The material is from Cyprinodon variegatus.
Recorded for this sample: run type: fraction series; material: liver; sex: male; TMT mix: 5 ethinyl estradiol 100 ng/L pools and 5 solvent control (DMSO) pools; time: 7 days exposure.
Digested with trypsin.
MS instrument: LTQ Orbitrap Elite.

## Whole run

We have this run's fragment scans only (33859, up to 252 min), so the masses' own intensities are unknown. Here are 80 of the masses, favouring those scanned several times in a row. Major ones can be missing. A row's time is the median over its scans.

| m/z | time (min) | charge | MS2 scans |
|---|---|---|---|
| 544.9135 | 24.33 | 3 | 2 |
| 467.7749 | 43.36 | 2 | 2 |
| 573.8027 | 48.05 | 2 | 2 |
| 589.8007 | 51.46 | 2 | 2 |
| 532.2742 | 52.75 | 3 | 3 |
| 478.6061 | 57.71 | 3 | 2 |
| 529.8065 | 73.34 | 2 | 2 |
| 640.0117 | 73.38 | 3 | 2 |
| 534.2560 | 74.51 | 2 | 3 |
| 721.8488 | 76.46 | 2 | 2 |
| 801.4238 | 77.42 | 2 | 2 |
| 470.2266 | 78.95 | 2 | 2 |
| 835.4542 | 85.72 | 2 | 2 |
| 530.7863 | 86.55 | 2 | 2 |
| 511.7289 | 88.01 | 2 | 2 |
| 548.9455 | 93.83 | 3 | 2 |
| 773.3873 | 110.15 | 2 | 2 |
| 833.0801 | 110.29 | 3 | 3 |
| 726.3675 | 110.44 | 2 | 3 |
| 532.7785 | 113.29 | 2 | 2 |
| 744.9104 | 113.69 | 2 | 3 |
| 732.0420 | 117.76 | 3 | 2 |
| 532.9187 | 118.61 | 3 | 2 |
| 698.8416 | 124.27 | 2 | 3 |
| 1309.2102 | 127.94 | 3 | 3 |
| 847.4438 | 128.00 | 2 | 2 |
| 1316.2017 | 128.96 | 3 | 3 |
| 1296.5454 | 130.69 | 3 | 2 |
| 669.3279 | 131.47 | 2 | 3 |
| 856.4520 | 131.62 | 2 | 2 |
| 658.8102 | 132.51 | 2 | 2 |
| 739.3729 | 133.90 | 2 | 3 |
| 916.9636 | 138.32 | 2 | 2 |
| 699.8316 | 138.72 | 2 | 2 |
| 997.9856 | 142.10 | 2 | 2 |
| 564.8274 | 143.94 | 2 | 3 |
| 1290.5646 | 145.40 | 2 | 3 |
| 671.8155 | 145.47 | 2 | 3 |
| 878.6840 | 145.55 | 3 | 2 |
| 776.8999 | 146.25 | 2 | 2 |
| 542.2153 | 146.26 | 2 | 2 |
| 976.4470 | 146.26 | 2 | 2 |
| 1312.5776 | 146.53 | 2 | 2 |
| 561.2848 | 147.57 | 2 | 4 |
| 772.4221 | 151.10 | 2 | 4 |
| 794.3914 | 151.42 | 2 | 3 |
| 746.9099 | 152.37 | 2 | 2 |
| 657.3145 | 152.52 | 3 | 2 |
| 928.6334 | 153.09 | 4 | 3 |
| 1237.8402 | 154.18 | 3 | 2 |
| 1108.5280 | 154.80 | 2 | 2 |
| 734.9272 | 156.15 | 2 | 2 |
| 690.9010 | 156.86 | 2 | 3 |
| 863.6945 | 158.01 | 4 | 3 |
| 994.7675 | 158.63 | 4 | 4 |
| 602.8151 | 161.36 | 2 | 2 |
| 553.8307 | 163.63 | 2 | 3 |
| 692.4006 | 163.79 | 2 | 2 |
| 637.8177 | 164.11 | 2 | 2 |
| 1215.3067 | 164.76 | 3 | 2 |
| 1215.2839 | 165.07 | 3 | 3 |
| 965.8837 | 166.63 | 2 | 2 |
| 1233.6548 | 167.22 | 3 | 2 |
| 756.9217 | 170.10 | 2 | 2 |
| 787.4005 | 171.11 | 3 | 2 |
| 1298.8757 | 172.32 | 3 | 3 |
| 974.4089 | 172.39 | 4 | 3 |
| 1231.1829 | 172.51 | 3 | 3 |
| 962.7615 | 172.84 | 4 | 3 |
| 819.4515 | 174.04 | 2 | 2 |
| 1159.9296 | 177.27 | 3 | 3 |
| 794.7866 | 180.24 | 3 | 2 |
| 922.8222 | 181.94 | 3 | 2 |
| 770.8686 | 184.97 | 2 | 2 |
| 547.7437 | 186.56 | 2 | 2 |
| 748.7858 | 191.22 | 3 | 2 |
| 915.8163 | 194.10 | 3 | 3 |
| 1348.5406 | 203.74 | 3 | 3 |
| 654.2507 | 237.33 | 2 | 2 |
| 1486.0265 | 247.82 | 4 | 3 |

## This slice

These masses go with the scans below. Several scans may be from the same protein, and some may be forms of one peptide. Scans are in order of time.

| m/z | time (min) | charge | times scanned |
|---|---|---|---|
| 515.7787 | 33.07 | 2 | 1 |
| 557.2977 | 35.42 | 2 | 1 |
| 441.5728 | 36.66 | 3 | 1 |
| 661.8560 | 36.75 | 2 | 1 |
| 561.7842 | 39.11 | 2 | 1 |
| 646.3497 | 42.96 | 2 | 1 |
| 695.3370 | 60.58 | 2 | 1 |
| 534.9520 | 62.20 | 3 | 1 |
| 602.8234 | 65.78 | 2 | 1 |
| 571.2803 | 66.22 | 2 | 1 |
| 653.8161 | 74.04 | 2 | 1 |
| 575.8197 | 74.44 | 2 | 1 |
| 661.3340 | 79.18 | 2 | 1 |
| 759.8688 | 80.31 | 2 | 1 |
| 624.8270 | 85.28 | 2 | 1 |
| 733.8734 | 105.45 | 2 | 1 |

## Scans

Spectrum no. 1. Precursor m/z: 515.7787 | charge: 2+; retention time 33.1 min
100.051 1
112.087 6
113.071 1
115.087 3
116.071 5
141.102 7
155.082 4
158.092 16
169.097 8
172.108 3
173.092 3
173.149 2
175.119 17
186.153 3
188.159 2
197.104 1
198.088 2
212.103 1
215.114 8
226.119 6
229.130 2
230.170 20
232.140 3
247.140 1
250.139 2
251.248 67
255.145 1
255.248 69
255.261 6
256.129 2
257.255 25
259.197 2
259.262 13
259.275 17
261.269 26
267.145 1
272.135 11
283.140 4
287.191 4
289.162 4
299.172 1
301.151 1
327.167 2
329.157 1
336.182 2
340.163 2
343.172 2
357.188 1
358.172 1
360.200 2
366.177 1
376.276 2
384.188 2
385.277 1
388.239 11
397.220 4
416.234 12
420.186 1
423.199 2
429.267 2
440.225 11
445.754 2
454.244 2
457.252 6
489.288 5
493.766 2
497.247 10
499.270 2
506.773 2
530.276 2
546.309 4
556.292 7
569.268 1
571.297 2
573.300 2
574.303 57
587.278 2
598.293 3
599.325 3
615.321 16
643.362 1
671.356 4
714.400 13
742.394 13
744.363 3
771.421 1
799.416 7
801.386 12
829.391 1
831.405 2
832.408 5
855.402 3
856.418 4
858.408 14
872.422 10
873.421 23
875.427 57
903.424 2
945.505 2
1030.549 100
Interpreted peaks:
175.119,y1
232.140,y2
289.162,y3
360.200,y4
457.252,y5
229.130,y5(2+)
615.321,y7
744.363,y8
287.191,b1
416.234,b2
574.303,b4
671.356,b5
742.394,b6
799.416,b7
158.092,y1-17
215.114,y2-17
272.135,y3-17
343.172,y4-17
440.225,y5-17
497.247,y6-17
598.293,y7-17
499.270,b3-18
556.292,b4-18
259.197,a1
388.239,a2
489.288,a3
546.309,a4
643.362,a5
714.400,a6
771.421,a7
506.773,precursor-18(2+)
1030.549,precursor
226.119,int GPA
256.129,int TGP
283.140,int GPAG
327.167,int TGPA
112.087,immonium R-17
230.170,cleaved tag
Peptide: (+229.16)-GETGPAGGR, confident
From: Collagen, type I, alpha 1b (A0A3Q2E2Q0)

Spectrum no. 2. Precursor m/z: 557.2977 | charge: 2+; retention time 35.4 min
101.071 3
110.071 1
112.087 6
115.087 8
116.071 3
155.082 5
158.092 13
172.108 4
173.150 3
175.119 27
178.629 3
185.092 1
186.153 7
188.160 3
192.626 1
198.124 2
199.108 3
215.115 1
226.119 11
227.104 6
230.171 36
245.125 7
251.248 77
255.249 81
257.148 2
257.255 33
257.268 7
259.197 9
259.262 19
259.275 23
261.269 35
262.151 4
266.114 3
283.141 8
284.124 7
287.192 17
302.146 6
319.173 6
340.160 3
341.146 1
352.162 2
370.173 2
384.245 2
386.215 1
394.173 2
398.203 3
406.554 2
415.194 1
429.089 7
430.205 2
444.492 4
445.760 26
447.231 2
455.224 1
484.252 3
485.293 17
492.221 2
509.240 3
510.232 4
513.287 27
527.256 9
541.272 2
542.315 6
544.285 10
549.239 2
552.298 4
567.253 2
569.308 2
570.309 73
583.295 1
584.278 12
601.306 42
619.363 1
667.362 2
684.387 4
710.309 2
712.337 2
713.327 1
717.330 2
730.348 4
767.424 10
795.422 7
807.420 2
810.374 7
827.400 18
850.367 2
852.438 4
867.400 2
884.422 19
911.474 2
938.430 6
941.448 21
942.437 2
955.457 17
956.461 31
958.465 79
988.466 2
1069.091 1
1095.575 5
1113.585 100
Interpreted peaks:
175.119,y1
262.151,y2
319.173,y3
447.231,y4
544.285,y5
601.306,y6
730.348,y7
827.400,y8
287.192,b1
384.245,b2
513.287,b3
570.309,b4
667.362,b5
795.422,b6
852.438,b7
158.092,y1-17
245.125,y2-17
302.146,y3-17
430.205,y4-17
215.115,y4-18(2+)
527.256,y5-17
583.295,y6-18
584.278,y6-17
712.337,y7-18
713.327,y7-17
810.374,y8-17
552.298,b4-18
259.197,a1
485.293,a3
542.315,a4
767.424,a6
1113.585,precursor
266.114,int PEG-18
283.141,int GPQ
284.124,int PEG
340.160,int GPQG
370.173,int PQGS
101.071,immonium Q
112.087,immonium R-17
230.171,cleaved tag
Peptide: (+229.16)-GPEGPQGSR, confident
From: Collagen, type I, alpha 1b (A0A3Q2E2Q0)

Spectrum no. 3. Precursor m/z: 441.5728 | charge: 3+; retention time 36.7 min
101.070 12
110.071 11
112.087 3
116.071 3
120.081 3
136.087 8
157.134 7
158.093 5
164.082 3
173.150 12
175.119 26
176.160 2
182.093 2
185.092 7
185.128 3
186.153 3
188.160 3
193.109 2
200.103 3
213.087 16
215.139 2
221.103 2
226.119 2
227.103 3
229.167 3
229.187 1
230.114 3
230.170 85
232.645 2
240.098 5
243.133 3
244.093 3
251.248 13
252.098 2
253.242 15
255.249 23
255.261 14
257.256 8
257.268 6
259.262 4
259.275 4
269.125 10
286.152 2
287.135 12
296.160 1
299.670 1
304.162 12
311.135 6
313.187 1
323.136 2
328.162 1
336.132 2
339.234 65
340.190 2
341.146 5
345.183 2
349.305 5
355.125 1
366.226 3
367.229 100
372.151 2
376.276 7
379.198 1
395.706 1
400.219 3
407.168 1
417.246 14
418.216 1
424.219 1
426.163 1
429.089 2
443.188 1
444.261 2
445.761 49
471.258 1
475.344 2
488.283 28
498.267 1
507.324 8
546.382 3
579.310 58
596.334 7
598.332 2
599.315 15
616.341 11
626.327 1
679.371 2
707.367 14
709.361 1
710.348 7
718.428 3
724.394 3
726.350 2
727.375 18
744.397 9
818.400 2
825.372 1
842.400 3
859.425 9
Interpreted peaks:
175.119,y1
304.162,y2
417.246,y3
488.283,y4
616.341,y5
744.397,y6
859.425,y7
367.229,b1
232.645,b2(2+)
579.310,b3
707.367,b4
418.216,b5(2+)
158.093,y1-17
286.152,y2-18
287.135,y2-17
400.219,y3-17
471.258,y4-17
598.332,y5-18
599.315,y5-17
299.670,y5-18(2+)
727.375,y6-17
842.400,y7-17
345.183,b4-18(2+)
818.400,b5-17
339.234,a1
679.371,a4
157.134,int AI-28
185.092,int PD-28
185.128,int AI
200.103,int QA
213.087,int PD
215.139,int IE-28
243.133,int IE
244.093,int DQ
313.187,int QAI
328.162,int QQA
341.146,int PDQ
372.151,int DQQ
443.188,int DQQA
101.070,immonium Q
110.071,immonium H
112.087,immonium R-17
230.170,cleaved tag
Peptide: (+229.16)-HPDQQAIER, confident
From: Terpene cyclase/mutase family member (A0A3Q2GRI9)

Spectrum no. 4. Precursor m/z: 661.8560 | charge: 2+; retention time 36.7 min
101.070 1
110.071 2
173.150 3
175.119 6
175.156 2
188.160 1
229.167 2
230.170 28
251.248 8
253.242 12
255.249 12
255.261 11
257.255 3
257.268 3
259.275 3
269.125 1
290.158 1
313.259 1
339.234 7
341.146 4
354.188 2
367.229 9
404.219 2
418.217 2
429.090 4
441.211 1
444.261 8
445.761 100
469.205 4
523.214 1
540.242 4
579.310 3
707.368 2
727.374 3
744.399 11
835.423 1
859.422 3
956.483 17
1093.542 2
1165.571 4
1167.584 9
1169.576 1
The same neutral mass as scan 3, at another charge and at about the same time. Recurring here: that scan's b1, b3, b4, b5(2+), y1, y6 and y7.
Interpreted peaks:
175.119,y1
744.399,y6
859.422,y7
956.483,y8
367.229,b1
579.310,b3
707.368,b4
354.188,b4(2+)
835.423,b5
418.217,b5(2+)
727.374,y6-17
339.234,a1
341.146,int PDQ
469.205,int PDQQ
540.242,int PDQQA
101.070,immonium Q
110.071,immonium H
230.170,cleaved tag
Peptide: (+229.16)-HPDQQAIER, confident
From: Terpene cyclase/mutase family member (A0A3Q2GRI9)

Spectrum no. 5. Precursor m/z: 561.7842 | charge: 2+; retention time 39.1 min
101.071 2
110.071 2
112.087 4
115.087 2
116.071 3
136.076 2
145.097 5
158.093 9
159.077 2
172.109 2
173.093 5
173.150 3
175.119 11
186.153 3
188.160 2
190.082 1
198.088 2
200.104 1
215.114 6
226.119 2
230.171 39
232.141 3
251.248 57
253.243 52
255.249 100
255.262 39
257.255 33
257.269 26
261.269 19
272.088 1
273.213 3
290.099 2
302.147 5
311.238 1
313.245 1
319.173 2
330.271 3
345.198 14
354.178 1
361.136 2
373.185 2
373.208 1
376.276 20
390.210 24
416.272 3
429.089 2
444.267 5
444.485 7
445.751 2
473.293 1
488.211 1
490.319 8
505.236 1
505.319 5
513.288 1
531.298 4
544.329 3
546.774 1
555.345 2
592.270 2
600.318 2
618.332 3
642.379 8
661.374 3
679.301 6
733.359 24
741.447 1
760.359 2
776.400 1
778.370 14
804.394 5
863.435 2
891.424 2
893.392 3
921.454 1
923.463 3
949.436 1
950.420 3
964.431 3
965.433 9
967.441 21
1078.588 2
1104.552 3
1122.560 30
Interpreted peaks:
175.119,y1
232.141,y2
319.173,y3
390.210,y4
505.236,y5
592.270,y6
679.301,y7
778.370,y8
345.198,b1
444.267,b2
531.298,b3
618.332,b4
733.359,b5
804.394,b6
891.424,b7
158.093,y1-17
215.114,y2-17
302.147,y3-17
373.185,y4-17
488.211,y5-17
760.359,y8-18
513.288,b3-18
600.318,b4-18
416.272,a2
776.400,a6
863.435,a7
1122.560,precursor
272.088,int SSD-18
290.099,int SSD
361.136,int SSDA
112.087,immonium R-17
230.171,cleaved tag
Peptide: (+229.16)-DVSSDASGR, confident
From: Zgc:136439 (A0A3Q2E7J9)

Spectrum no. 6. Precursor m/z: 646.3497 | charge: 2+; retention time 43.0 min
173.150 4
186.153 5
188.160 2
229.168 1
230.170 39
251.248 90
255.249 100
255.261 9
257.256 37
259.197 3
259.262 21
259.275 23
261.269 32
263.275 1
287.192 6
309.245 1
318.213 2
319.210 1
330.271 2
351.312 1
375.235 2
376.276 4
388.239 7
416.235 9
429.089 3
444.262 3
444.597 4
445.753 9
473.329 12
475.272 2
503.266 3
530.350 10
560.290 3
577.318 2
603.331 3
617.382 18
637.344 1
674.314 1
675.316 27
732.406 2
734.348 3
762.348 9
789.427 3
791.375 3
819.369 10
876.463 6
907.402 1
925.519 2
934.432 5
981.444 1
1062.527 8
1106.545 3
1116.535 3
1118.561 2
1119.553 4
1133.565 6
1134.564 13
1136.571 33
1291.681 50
Interpreted peaks:
376.276,y1
473.329,y2
530.350,y3
617.382,y4
732.406,y5
789.427,y6
876.463,y7
287.192,b1
416.235,b2
503.266,b3
560.290,b4
675.316,b5
762.348,b6
819.369,b7
259.197,a1
388.239,a2
475.272,a3
734.348,a6
791.375,a7
637.344,precursor-18(2+)
230.170,cleaved tag
Peptide: (+229.16)-GESGDSGPK(+229.16), confident
From: Collagen, type I, alpha 1b (A0A3Q2E2Q0)

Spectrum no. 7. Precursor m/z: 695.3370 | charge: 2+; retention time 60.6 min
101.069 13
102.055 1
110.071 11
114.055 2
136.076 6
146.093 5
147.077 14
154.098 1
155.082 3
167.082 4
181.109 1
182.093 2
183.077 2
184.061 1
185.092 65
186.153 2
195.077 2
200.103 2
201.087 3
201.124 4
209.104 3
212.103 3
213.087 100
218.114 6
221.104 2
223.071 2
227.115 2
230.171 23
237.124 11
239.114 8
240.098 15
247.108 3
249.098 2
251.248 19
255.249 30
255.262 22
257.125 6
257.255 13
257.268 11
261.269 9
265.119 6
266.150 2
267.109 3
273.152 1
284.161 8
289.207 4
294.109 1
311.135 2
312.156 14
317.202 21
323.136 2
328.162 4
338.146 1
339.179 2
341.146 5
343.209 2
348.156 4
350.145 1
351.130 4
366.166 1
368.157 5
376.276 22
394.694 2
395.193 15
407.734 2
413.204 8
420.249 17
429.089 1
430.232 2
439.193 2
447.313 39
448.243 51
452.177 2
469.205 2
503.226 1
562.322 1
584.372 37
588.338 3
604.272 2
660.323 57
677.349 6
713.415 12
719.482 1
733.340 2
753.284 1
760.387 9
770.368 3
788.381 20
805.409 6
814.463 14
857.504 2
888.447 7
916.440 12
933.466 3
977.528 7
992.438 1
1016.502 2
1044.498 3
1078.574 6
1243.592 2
Interpreted peaks:
147.077,y1
218.114,y2
317.202,b1
448.243,b2
660.323,b4
788.381,b5
916.440,b6
1044.498,b7
1243.592,b9
200.103,y2-18
201.087,y2-17
328.162,y3-18
430.232,b2-18
770.368,b5-18
289.207,a1
420.249,a2
760.387,a5
888.447,a6
1016.502,a7
341.146,int PDQ
469.205,int PDQQ
101.069,immonium Q
230.171,cleaved tag
Peptide: (+229.16)-SMPDQQQQAQ, confident
From: Large ribosomal subunit protein eL30 (A0A3Q2EK31)

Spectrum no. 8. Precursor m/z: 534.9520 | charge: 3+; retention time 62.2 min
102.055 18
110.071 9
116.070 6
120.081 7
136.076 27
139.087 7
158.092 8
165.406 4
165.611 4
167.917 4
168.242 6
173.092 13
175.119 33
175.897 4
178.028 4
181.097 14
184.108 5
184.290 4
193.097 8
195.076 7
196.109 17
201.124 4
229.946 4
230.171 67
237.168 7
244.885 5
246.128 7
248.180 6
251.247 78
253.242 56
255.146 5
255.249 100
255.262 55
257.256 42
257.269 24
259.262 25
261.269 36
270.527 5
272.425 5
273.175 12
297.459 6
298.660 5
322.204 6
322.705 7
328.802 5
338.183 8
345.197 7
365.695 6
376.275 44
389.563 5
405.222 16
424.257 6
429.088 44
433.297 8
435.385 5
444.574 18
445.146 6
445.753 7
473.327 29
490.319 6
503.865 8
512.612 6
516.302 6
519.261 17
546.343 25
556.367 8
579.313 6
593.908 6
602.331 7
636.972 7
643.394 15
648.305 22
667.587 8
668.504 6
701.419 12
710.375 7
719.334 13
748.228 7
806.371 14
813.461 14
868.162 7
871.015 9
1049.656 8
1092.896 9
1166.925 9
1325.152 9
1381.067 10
Interpreted peaks: none made
Peptide: no peptide assigned

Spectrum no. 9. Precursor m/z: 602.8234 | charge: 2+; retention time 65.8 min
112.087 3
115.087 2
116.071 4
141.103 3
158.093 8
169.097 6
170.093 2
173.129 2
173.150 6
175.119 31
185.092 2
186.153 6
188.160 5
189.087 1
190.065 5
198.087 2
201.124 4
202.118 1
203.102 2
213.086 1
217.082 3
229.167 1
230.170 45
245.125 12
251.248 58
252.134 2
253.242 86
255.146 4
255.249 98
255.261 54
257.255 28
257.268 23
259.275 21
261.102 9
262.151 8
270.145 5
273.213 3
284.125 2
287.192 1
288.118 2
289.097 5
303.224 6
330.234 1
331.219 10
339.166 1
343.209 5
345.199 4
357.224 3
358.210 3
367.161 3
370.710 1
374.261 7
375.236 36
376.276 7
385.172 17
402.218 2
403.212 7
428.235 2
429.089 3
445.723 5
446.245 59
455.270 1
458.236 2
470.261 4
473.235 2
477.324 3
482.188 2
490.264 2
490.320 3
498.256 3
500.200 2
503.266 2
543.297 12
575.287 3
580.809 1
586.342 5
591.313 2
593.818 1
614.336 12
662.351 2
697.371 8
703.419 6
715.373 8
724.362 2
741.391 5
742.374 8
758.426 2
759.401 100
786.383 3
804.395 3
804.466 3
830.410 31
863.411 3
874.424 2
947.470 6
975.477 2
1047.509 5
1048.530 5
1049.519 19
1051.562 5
Interpreted peaks:
175.119,y1
262.151,y2
375.236,y3
490.264,y4
591.313,y5
662.351,y6
759.401,y7
874.424,y8
331.219,b1
446.245,b2
543.297,b3
614.336,b4
830.410,b6
158.093,y1-17
245.125,y2-17
357.224,y3-18
358.210,y3-17
473.235,y4-17
741.391,y7-18
742.374,y7-17
428.235,b2-18
697.371,b5-18
303.224,a1
586.342,a4
593.818,precursor-18(2+)
252.134,int PAT-18
270.145,int PAT
284.125,int DPA
288.118,int ATD
385.172,int DPAT
498.256,int PATDL
112.087,immonium R-17
230.170,cleaved tag
Peptide: (+229.16)-TDPATDLSR, confident
From: Terpene cyclase/mutase family member (A0A3Q2GRI9)

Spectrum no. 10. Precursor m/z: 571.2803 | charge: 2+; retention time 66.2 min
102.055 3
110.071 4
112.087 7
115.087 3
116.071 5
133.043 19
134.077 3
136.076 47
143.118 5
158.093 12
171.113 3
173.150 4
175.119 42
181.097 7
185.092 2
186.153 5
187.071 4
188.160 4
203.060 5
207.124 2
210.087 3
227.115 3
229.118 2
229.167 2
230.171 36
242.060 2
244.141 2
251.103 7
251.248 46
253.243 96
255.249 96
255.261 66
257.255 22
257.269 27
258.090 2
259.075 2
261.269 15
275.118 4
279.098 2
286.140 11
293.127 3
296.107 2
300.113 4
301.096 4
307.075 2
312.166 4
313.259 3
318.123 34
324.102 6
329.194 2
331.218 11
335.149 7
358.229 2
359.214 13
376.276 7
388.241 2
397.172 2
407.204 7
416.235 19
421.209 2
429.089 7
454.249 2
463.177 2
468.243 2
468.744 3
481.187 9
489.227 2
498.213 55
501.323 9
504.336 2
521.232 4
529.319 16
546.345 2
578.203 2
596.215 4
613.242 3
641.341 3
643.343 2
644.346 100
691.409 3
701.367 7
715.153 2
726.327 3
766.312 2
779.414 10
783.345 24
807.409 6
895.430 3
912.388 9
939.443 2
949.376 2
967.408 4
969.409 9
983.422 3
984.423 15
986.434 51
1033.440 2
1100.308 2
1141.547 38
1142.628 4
Interpreted peaks:
175.119,y1
335.149,y2
498.213,y3
613.242,y4
726.327,y5
783.345,y6
359.214,b1
416.235,b2
529.319,b3
644.346,b4
807.409,b5
158.093,y1-17
318.123,y2-17
481.187,y3-17
596.215,y4-17
331.218,a1
388.241,a2
501.323,a3
779.414,a5
1141.547,precursor
286.140,int GLD
102.055,immonium E
112.087,immonium R-17
133.043,immonium C(cam)
136.076,immonium Y
230.171,cleaved tag
Peptide: (+229.16)-EGLDYC(+57.02)R, confident
From: Terpene cyclase/mutase family member (A0A3Q2GRI9)

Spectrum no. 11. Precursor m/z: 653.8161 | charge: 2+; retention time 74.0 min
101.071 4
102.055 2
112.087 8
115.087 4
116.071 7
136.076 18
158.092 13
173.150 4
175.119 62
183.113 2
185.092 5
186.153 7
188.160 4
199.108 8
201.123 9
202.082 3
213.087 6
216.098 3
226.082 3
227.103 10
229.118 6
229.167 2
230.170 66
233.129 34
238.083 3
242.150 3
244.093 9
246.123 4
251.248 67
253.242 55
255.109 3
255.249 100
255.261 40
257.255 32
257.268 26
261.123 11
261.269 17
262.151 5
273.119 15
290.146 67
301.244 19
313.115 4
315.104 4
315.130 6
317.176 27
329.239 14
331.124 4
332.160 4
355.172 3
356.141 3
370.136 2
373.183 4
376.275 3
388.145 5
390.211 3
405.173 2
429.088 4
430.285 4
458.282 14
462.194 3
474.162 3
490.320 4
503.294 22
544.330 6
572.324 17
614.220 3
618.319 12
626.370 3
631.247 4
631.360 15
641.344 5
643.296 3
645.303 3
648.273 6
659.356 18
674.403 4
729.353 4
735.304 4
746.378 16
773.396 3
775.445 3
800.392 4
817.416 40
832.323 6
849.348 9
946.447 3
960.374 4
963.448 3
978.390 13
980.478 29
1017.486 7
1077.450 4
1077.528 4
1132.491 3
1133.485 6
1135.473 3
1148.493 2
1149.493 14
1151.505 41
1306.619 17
Interpreted peaks:
175.119,y1
290.146,y2
405.173,y3
462.194,y4
648.273,y5
735.304,y6
849.348,y7
978.390,y8
329.239,b1
458.282,b2
572.324,b3
659.356,b4
1017.486,b7
158.092,y1-17
273.119,y2-17
388.145,y3-17
631.247,y5-17
832.323,y7-17
960.374,y8-18
641.344,b4-18
301.244,a1
430.285,a2
544.330,a3
631.360,a4
645.303,precursor-17(2+)
1306.619,precursor
313.115,int ENS-18
331.124,int ENS
474.162,int WGDD
102.055,immonium E
112.087,immonium R-17
230.170,cleaved tag
Peptide: (+229.16)-VENSWGDDR, confident
From: Bleomycin hydrolase (A0A3Q2FWR5)

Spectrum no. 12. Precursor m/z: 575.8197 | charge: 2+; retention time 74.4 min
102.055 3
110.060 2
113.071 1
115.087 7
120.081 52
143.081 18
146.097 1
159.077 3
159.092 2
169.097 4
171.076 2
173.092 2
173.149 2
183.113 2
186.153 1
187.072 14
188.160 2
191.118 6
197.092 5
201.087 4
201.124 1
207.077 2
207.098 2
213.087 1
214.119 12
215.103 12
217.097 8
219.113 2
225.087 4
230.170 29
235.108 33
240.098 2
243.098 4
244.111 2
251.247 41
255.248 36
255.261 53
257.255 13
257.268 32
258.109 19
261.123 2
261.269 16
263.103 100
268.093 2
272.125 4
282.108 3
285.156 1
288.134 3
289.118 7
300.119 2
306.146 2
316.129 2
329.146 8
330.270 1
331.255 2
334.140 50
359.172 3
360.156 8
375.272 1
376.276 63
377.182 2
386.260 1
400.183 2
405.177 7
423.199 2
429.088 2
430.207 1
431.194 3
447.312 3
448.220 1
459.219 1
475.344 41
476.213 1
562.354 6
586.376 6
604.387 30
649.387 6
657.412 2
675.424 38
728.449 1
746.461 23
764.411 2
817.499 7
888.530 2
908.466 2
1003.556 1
Interpreted peaks:
376.276,y1
475.344,y2
604.387,y3
675.424,y4
746.461,y5
817.499,y6
888.530,y7
1003.556,y8
263.103,b2
334.140,b3
405.177,b4
476.213,b5
586.376,y3-18
657.412,y4-18
728.449,y5-18
316.129,b3-18
235.108,a2
306.146,a3
377.182,a4
448.220,a5
115.087,int AA-28
143.081,int AA
159.077,int DA-28
173.092,int AE-28
187.072,int DA
201.087,int AE
214.119,int AAA
258.109,int DAA
272.125,int AAE
285.156,int AAAA
329.146,int DAAA
102.055,immonium E
120.081,immonium F
230.170,cleaved tag
Peptide: FDAAAAEVK(+229.16), confident
From: Diazepam binding inhibitor (GABA receptor modulator, acyl-CoA binding protein) (A0A3Q2D8E6)

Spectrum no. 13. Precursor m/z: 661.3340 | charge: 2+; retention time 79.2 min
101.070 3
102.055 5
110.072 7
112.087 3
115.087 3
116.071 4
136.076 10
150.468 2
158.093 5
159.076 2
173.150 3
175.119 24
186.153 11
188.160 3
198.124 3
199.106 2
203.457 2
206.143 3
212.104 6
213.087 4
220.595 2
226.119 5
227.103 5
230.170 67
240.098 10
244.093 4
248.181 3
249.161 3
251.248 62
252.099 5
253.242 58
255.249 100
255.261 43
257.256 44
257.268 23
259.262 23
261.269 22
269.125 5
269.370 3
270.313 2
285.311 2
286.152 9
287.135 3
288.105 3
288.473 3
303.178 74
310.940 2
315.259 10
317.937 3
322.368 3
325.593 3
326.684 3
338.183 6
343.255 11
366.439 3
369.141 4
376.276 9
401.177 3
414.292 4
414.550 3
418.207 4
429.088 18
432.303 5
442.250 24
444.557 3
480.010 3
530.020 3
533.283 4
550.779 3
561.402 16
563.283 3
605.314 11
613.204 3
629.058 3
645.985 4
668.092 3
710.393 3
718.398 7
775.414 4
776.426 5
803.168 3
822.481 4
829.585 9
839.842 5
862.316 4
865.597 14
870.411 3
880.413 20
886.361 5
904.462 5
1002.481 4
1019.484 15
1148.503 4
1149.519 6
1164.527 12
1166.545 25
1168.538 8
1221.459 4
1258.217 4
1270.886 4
Interpreted peaks:
175.119,y1
303.178,y2
418.207,y3
880.413,y7
442.250,b2
605.314,b3
718.398,b4
775.414,b5
904.462,b6
1019.484,b7
158.093,y1-17
286.152,y2-17
401.177,y3-17
101.070,immonium Q
102.055,immonium E
112.087,immonium R-17
136.076,immonium Y
230.170,cleaved tag
Peptide: (+229.16)-PDYLGEDQR, confident
From: 26S proteasome regulatory subunit 7 (A0A3Q2G8X1)

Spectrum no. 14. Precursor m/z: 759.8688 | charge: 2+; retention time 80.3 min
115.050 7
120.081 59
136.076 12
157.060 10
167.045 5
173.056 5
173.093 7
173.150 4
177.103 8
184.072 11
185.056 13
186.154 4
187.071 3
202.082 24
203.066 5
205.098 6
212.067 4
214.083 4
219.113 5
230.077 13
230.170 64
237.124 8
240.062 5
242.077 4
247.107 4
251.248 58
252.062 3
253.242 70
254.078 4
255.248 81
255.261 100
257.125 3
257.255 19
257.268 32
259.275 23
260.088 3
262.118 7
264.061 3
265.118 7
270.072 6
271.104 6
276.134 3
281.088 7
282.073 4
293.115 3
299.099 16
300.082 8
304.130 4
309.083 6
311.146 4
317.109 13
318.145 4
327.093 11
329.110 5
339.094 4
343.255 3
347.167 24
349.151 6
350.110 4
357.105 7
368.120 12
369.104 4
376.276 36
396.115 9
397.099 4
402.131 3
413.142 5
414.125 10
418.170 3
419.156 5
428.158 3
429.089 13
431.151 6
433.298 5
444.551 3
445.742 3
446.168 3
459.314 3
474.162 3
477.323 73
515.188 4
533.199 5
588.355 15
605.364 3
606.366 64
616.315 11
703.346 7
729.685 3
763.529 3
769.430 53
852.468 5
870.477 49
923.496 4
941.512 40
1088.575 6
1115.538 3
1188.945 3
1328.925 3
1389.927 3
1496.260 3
Interpreted peaks:
376.276,y1
477.323,y2
606.366,y3
769.430,y4
870.477,y5
941.512,y6
1088.575,y7
202.082,b2
317.109,b3
431.151,b5
459.314,y2-18
588.355,y3-18
852.468,y5-18
923.496,y6-18
184.072,b2-18
185.056,b2-17
299.099,b3-18
300.082,b3-17
357.105,b4-17
413.142,b5-18
414.125,b5-17
230.077,int DGG
242.077,int SDG-18
260.088,int SDG
262.118,int GGF
276.134,int GFA
120.081,immonium F
136.076,immonium Y
230.170,cleaved tag
Peptide: NSDGGFATYETK(+229.16), confident
From: Terpene cyclase/mutase family member (A0A3Q2GRI9)

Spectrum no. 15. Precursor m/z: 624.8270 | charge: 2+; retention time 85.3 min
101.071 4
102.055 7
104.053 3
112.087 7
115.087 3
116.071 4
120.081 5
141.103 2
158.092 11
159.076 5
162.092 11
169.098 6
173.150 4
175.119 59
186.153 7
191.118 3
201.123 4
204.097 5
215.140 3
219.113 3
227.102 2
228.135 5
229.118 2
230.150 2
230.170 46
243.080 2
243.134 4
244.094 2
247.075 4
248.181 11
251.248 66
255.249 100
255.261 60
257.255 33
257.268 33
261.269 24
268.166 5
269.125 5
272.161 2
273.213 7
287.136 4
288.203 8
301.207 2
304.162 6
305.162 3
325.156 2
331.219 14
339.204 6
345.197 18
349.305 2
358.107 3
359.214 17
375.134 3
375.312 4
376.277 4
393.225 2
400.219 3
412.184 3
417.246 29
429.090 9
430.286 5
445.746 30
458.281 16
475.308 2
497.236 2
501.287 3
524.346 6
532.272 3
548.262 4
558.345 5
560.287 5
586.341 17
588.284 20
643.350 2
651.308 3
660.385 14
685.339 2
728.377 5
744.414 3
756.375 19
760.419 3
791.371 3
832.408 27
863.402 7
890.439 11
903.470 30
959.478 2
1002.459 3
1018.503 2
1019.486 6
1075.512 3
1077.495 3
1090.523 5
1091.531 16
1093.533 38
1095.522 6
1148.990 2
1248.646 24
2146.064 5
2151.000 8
Interpreted peaks:
175.119,y1
304.162,y2
417.246,y3
532.272,y4
791.371,y6
890.439,y7
359.214,b1
458.281,b2
586.341,b3
832.408,b5
158.092,y1-17
287.136,y2-17
400.219,y3-17
331.219,a1
430.286,a2
558.345,a3
1248.646,precursor
375.134,int QMD
101.071,immonium Q
102.055,immonium E
104.053,immonium M
112.087,immonium R-17
230.170,cleaved tag
Peptide: (+229.16)-EVQMDLER, probable
From: Switch-associated protein 70 (A0A3Q2C9J9)

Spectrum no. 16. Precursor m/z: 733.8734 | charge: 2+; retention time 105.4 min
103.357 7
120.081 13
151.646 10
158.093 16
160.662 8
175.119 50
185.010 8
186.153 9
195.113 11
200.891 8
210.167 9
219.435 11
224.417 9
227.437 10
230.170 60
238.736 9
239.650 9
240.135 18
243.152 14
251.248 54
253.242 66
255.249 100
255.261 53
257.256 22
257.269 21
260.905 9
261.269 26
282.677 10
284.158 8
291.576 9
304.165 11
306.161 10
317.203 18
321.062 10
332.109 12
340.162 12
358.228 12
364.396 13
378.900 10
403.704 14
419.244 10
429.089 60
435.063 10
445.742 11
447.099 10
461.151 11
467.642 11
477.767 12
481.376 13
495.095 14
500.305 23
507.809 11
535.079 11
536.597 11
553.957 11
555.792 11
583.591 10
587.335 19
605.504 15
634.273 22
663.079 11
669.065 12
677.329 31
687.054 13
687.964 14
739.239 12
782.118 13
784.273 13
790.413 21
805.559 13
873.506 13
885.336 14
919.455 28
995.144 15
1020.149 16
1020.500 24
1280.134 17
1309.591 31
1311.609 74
Interpreted peaks:
175.119,y1
306.161,y2
419.244,y3
317.203,b1
677.329,b5
790.413,b6
919.455,b7
158.093,y1-17
230.170,cleaved tag
Peptide: (+229.16)-SSGSELEEIMR, probable
From: Epidermal growth factor receptor kinase substrate 8-like protein 1 (A0A3Q2DGX3)

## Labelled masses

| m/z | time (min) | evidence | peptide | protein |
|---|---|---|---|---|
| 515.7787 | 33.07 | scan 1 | (+229.16)-GETGPAGGR | Collagen, type I, alpha 1b (A0A3Q2E2Q0) |
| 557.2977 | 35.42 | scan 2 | (+229.16)-GPEGPQGSR | Collagen, type I, alpha 1b (A0A3Q2E2Q0) |
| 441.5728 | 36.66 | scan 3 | (+229.16)-HPDQQAIER | Terpene cyclase/mutase family member (A0A3Q2GRI9) |
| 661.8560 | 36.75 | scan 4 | (+229.16)-HPDQQAIER | Terpene cyclase/mutase family member (A0A3Q2GRI9) |
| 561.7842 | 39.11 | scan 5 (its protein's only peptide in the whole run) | (+229.16)-DVSSDASGR | Zgc:136439 (A0A3Q2E7J9) (rests on one peptide) |
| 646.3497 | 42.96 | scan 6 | (+229.16)-GESGDSGPK(+229.16) | Collagen, type I, alpha 1b (A0A3Q2E2Q0) |
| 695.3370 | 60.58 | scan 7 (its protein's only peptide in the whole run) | (+229.16)-SMPDQQQQAQ | Large ribosomal subunit protein eL30 (A0A3Q2EK31) (rests on one peptide) |
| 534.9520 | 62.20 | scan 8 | unknown | - |
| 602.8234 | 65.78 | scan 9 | (+229.16)-TDPATDLSR | Terpene cyclase/mutase family member (A0A3Q2GRI9) |
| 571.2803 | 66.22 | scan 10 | (+229.16)-EGLDYC(+57.02)R | Terpene cyclase/mutase family member (A0A3Q2GRI9) |
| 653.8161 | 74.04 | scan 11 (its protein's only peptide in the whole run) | (+229.16)-VENSWGDDR | Bleomycin hydrolase (A0A3Q2FWR5) (rests on one peptide) |
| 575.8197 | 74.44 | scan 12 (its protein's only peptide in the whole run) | FDAAAAEVK(+229.16) | Diazepam binding inhibitor (GABA receptor modulator, acyl-CoA binding protein) (A0A3Q2D8E6) (rests on one peptide) |
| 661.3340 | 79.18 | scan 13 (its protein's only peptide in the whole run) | (+229.16)-PDYLGEDQR | 26S proteasome regulatory subunit 7 (A0A3Q2G8X1) (rests on one peptide) |
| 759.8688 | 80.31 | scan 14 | NSDGGFATYETK(+229.16) | Terpene cyclase/mutase family member (A0A3Q2GRI9) |
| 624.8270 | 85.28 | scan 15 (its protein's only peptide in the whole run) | (+229.16)-EVQMDLER | Switch-associated protein 70 (A0A3Q2C9J9) (rests on one peptide) |
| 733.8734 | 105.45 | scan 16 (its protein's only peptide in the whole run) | (+229.16)-SSGSELEEIMR | Epidermal growth factor receptor kinase substrate 8-like protein 1 (A0A3Q2DGX3) (rests on one peptide) |

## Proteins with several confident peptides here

- Scans 1, 2 and 6: 3 peptides of Collagen, type I, alpha 1b (A0A3Q2E2Q0). These scans cover residues 281-298 and 726-734 of its 1328 residues.
- Scans 3, 4, 9, 10 and 14: 4 peptides of Terpene cyclase/mutase family member (A0A3Q2GRI9). These scans cover residues 16-24, 496-507, 563-569 and 663-671 of its 733 residues.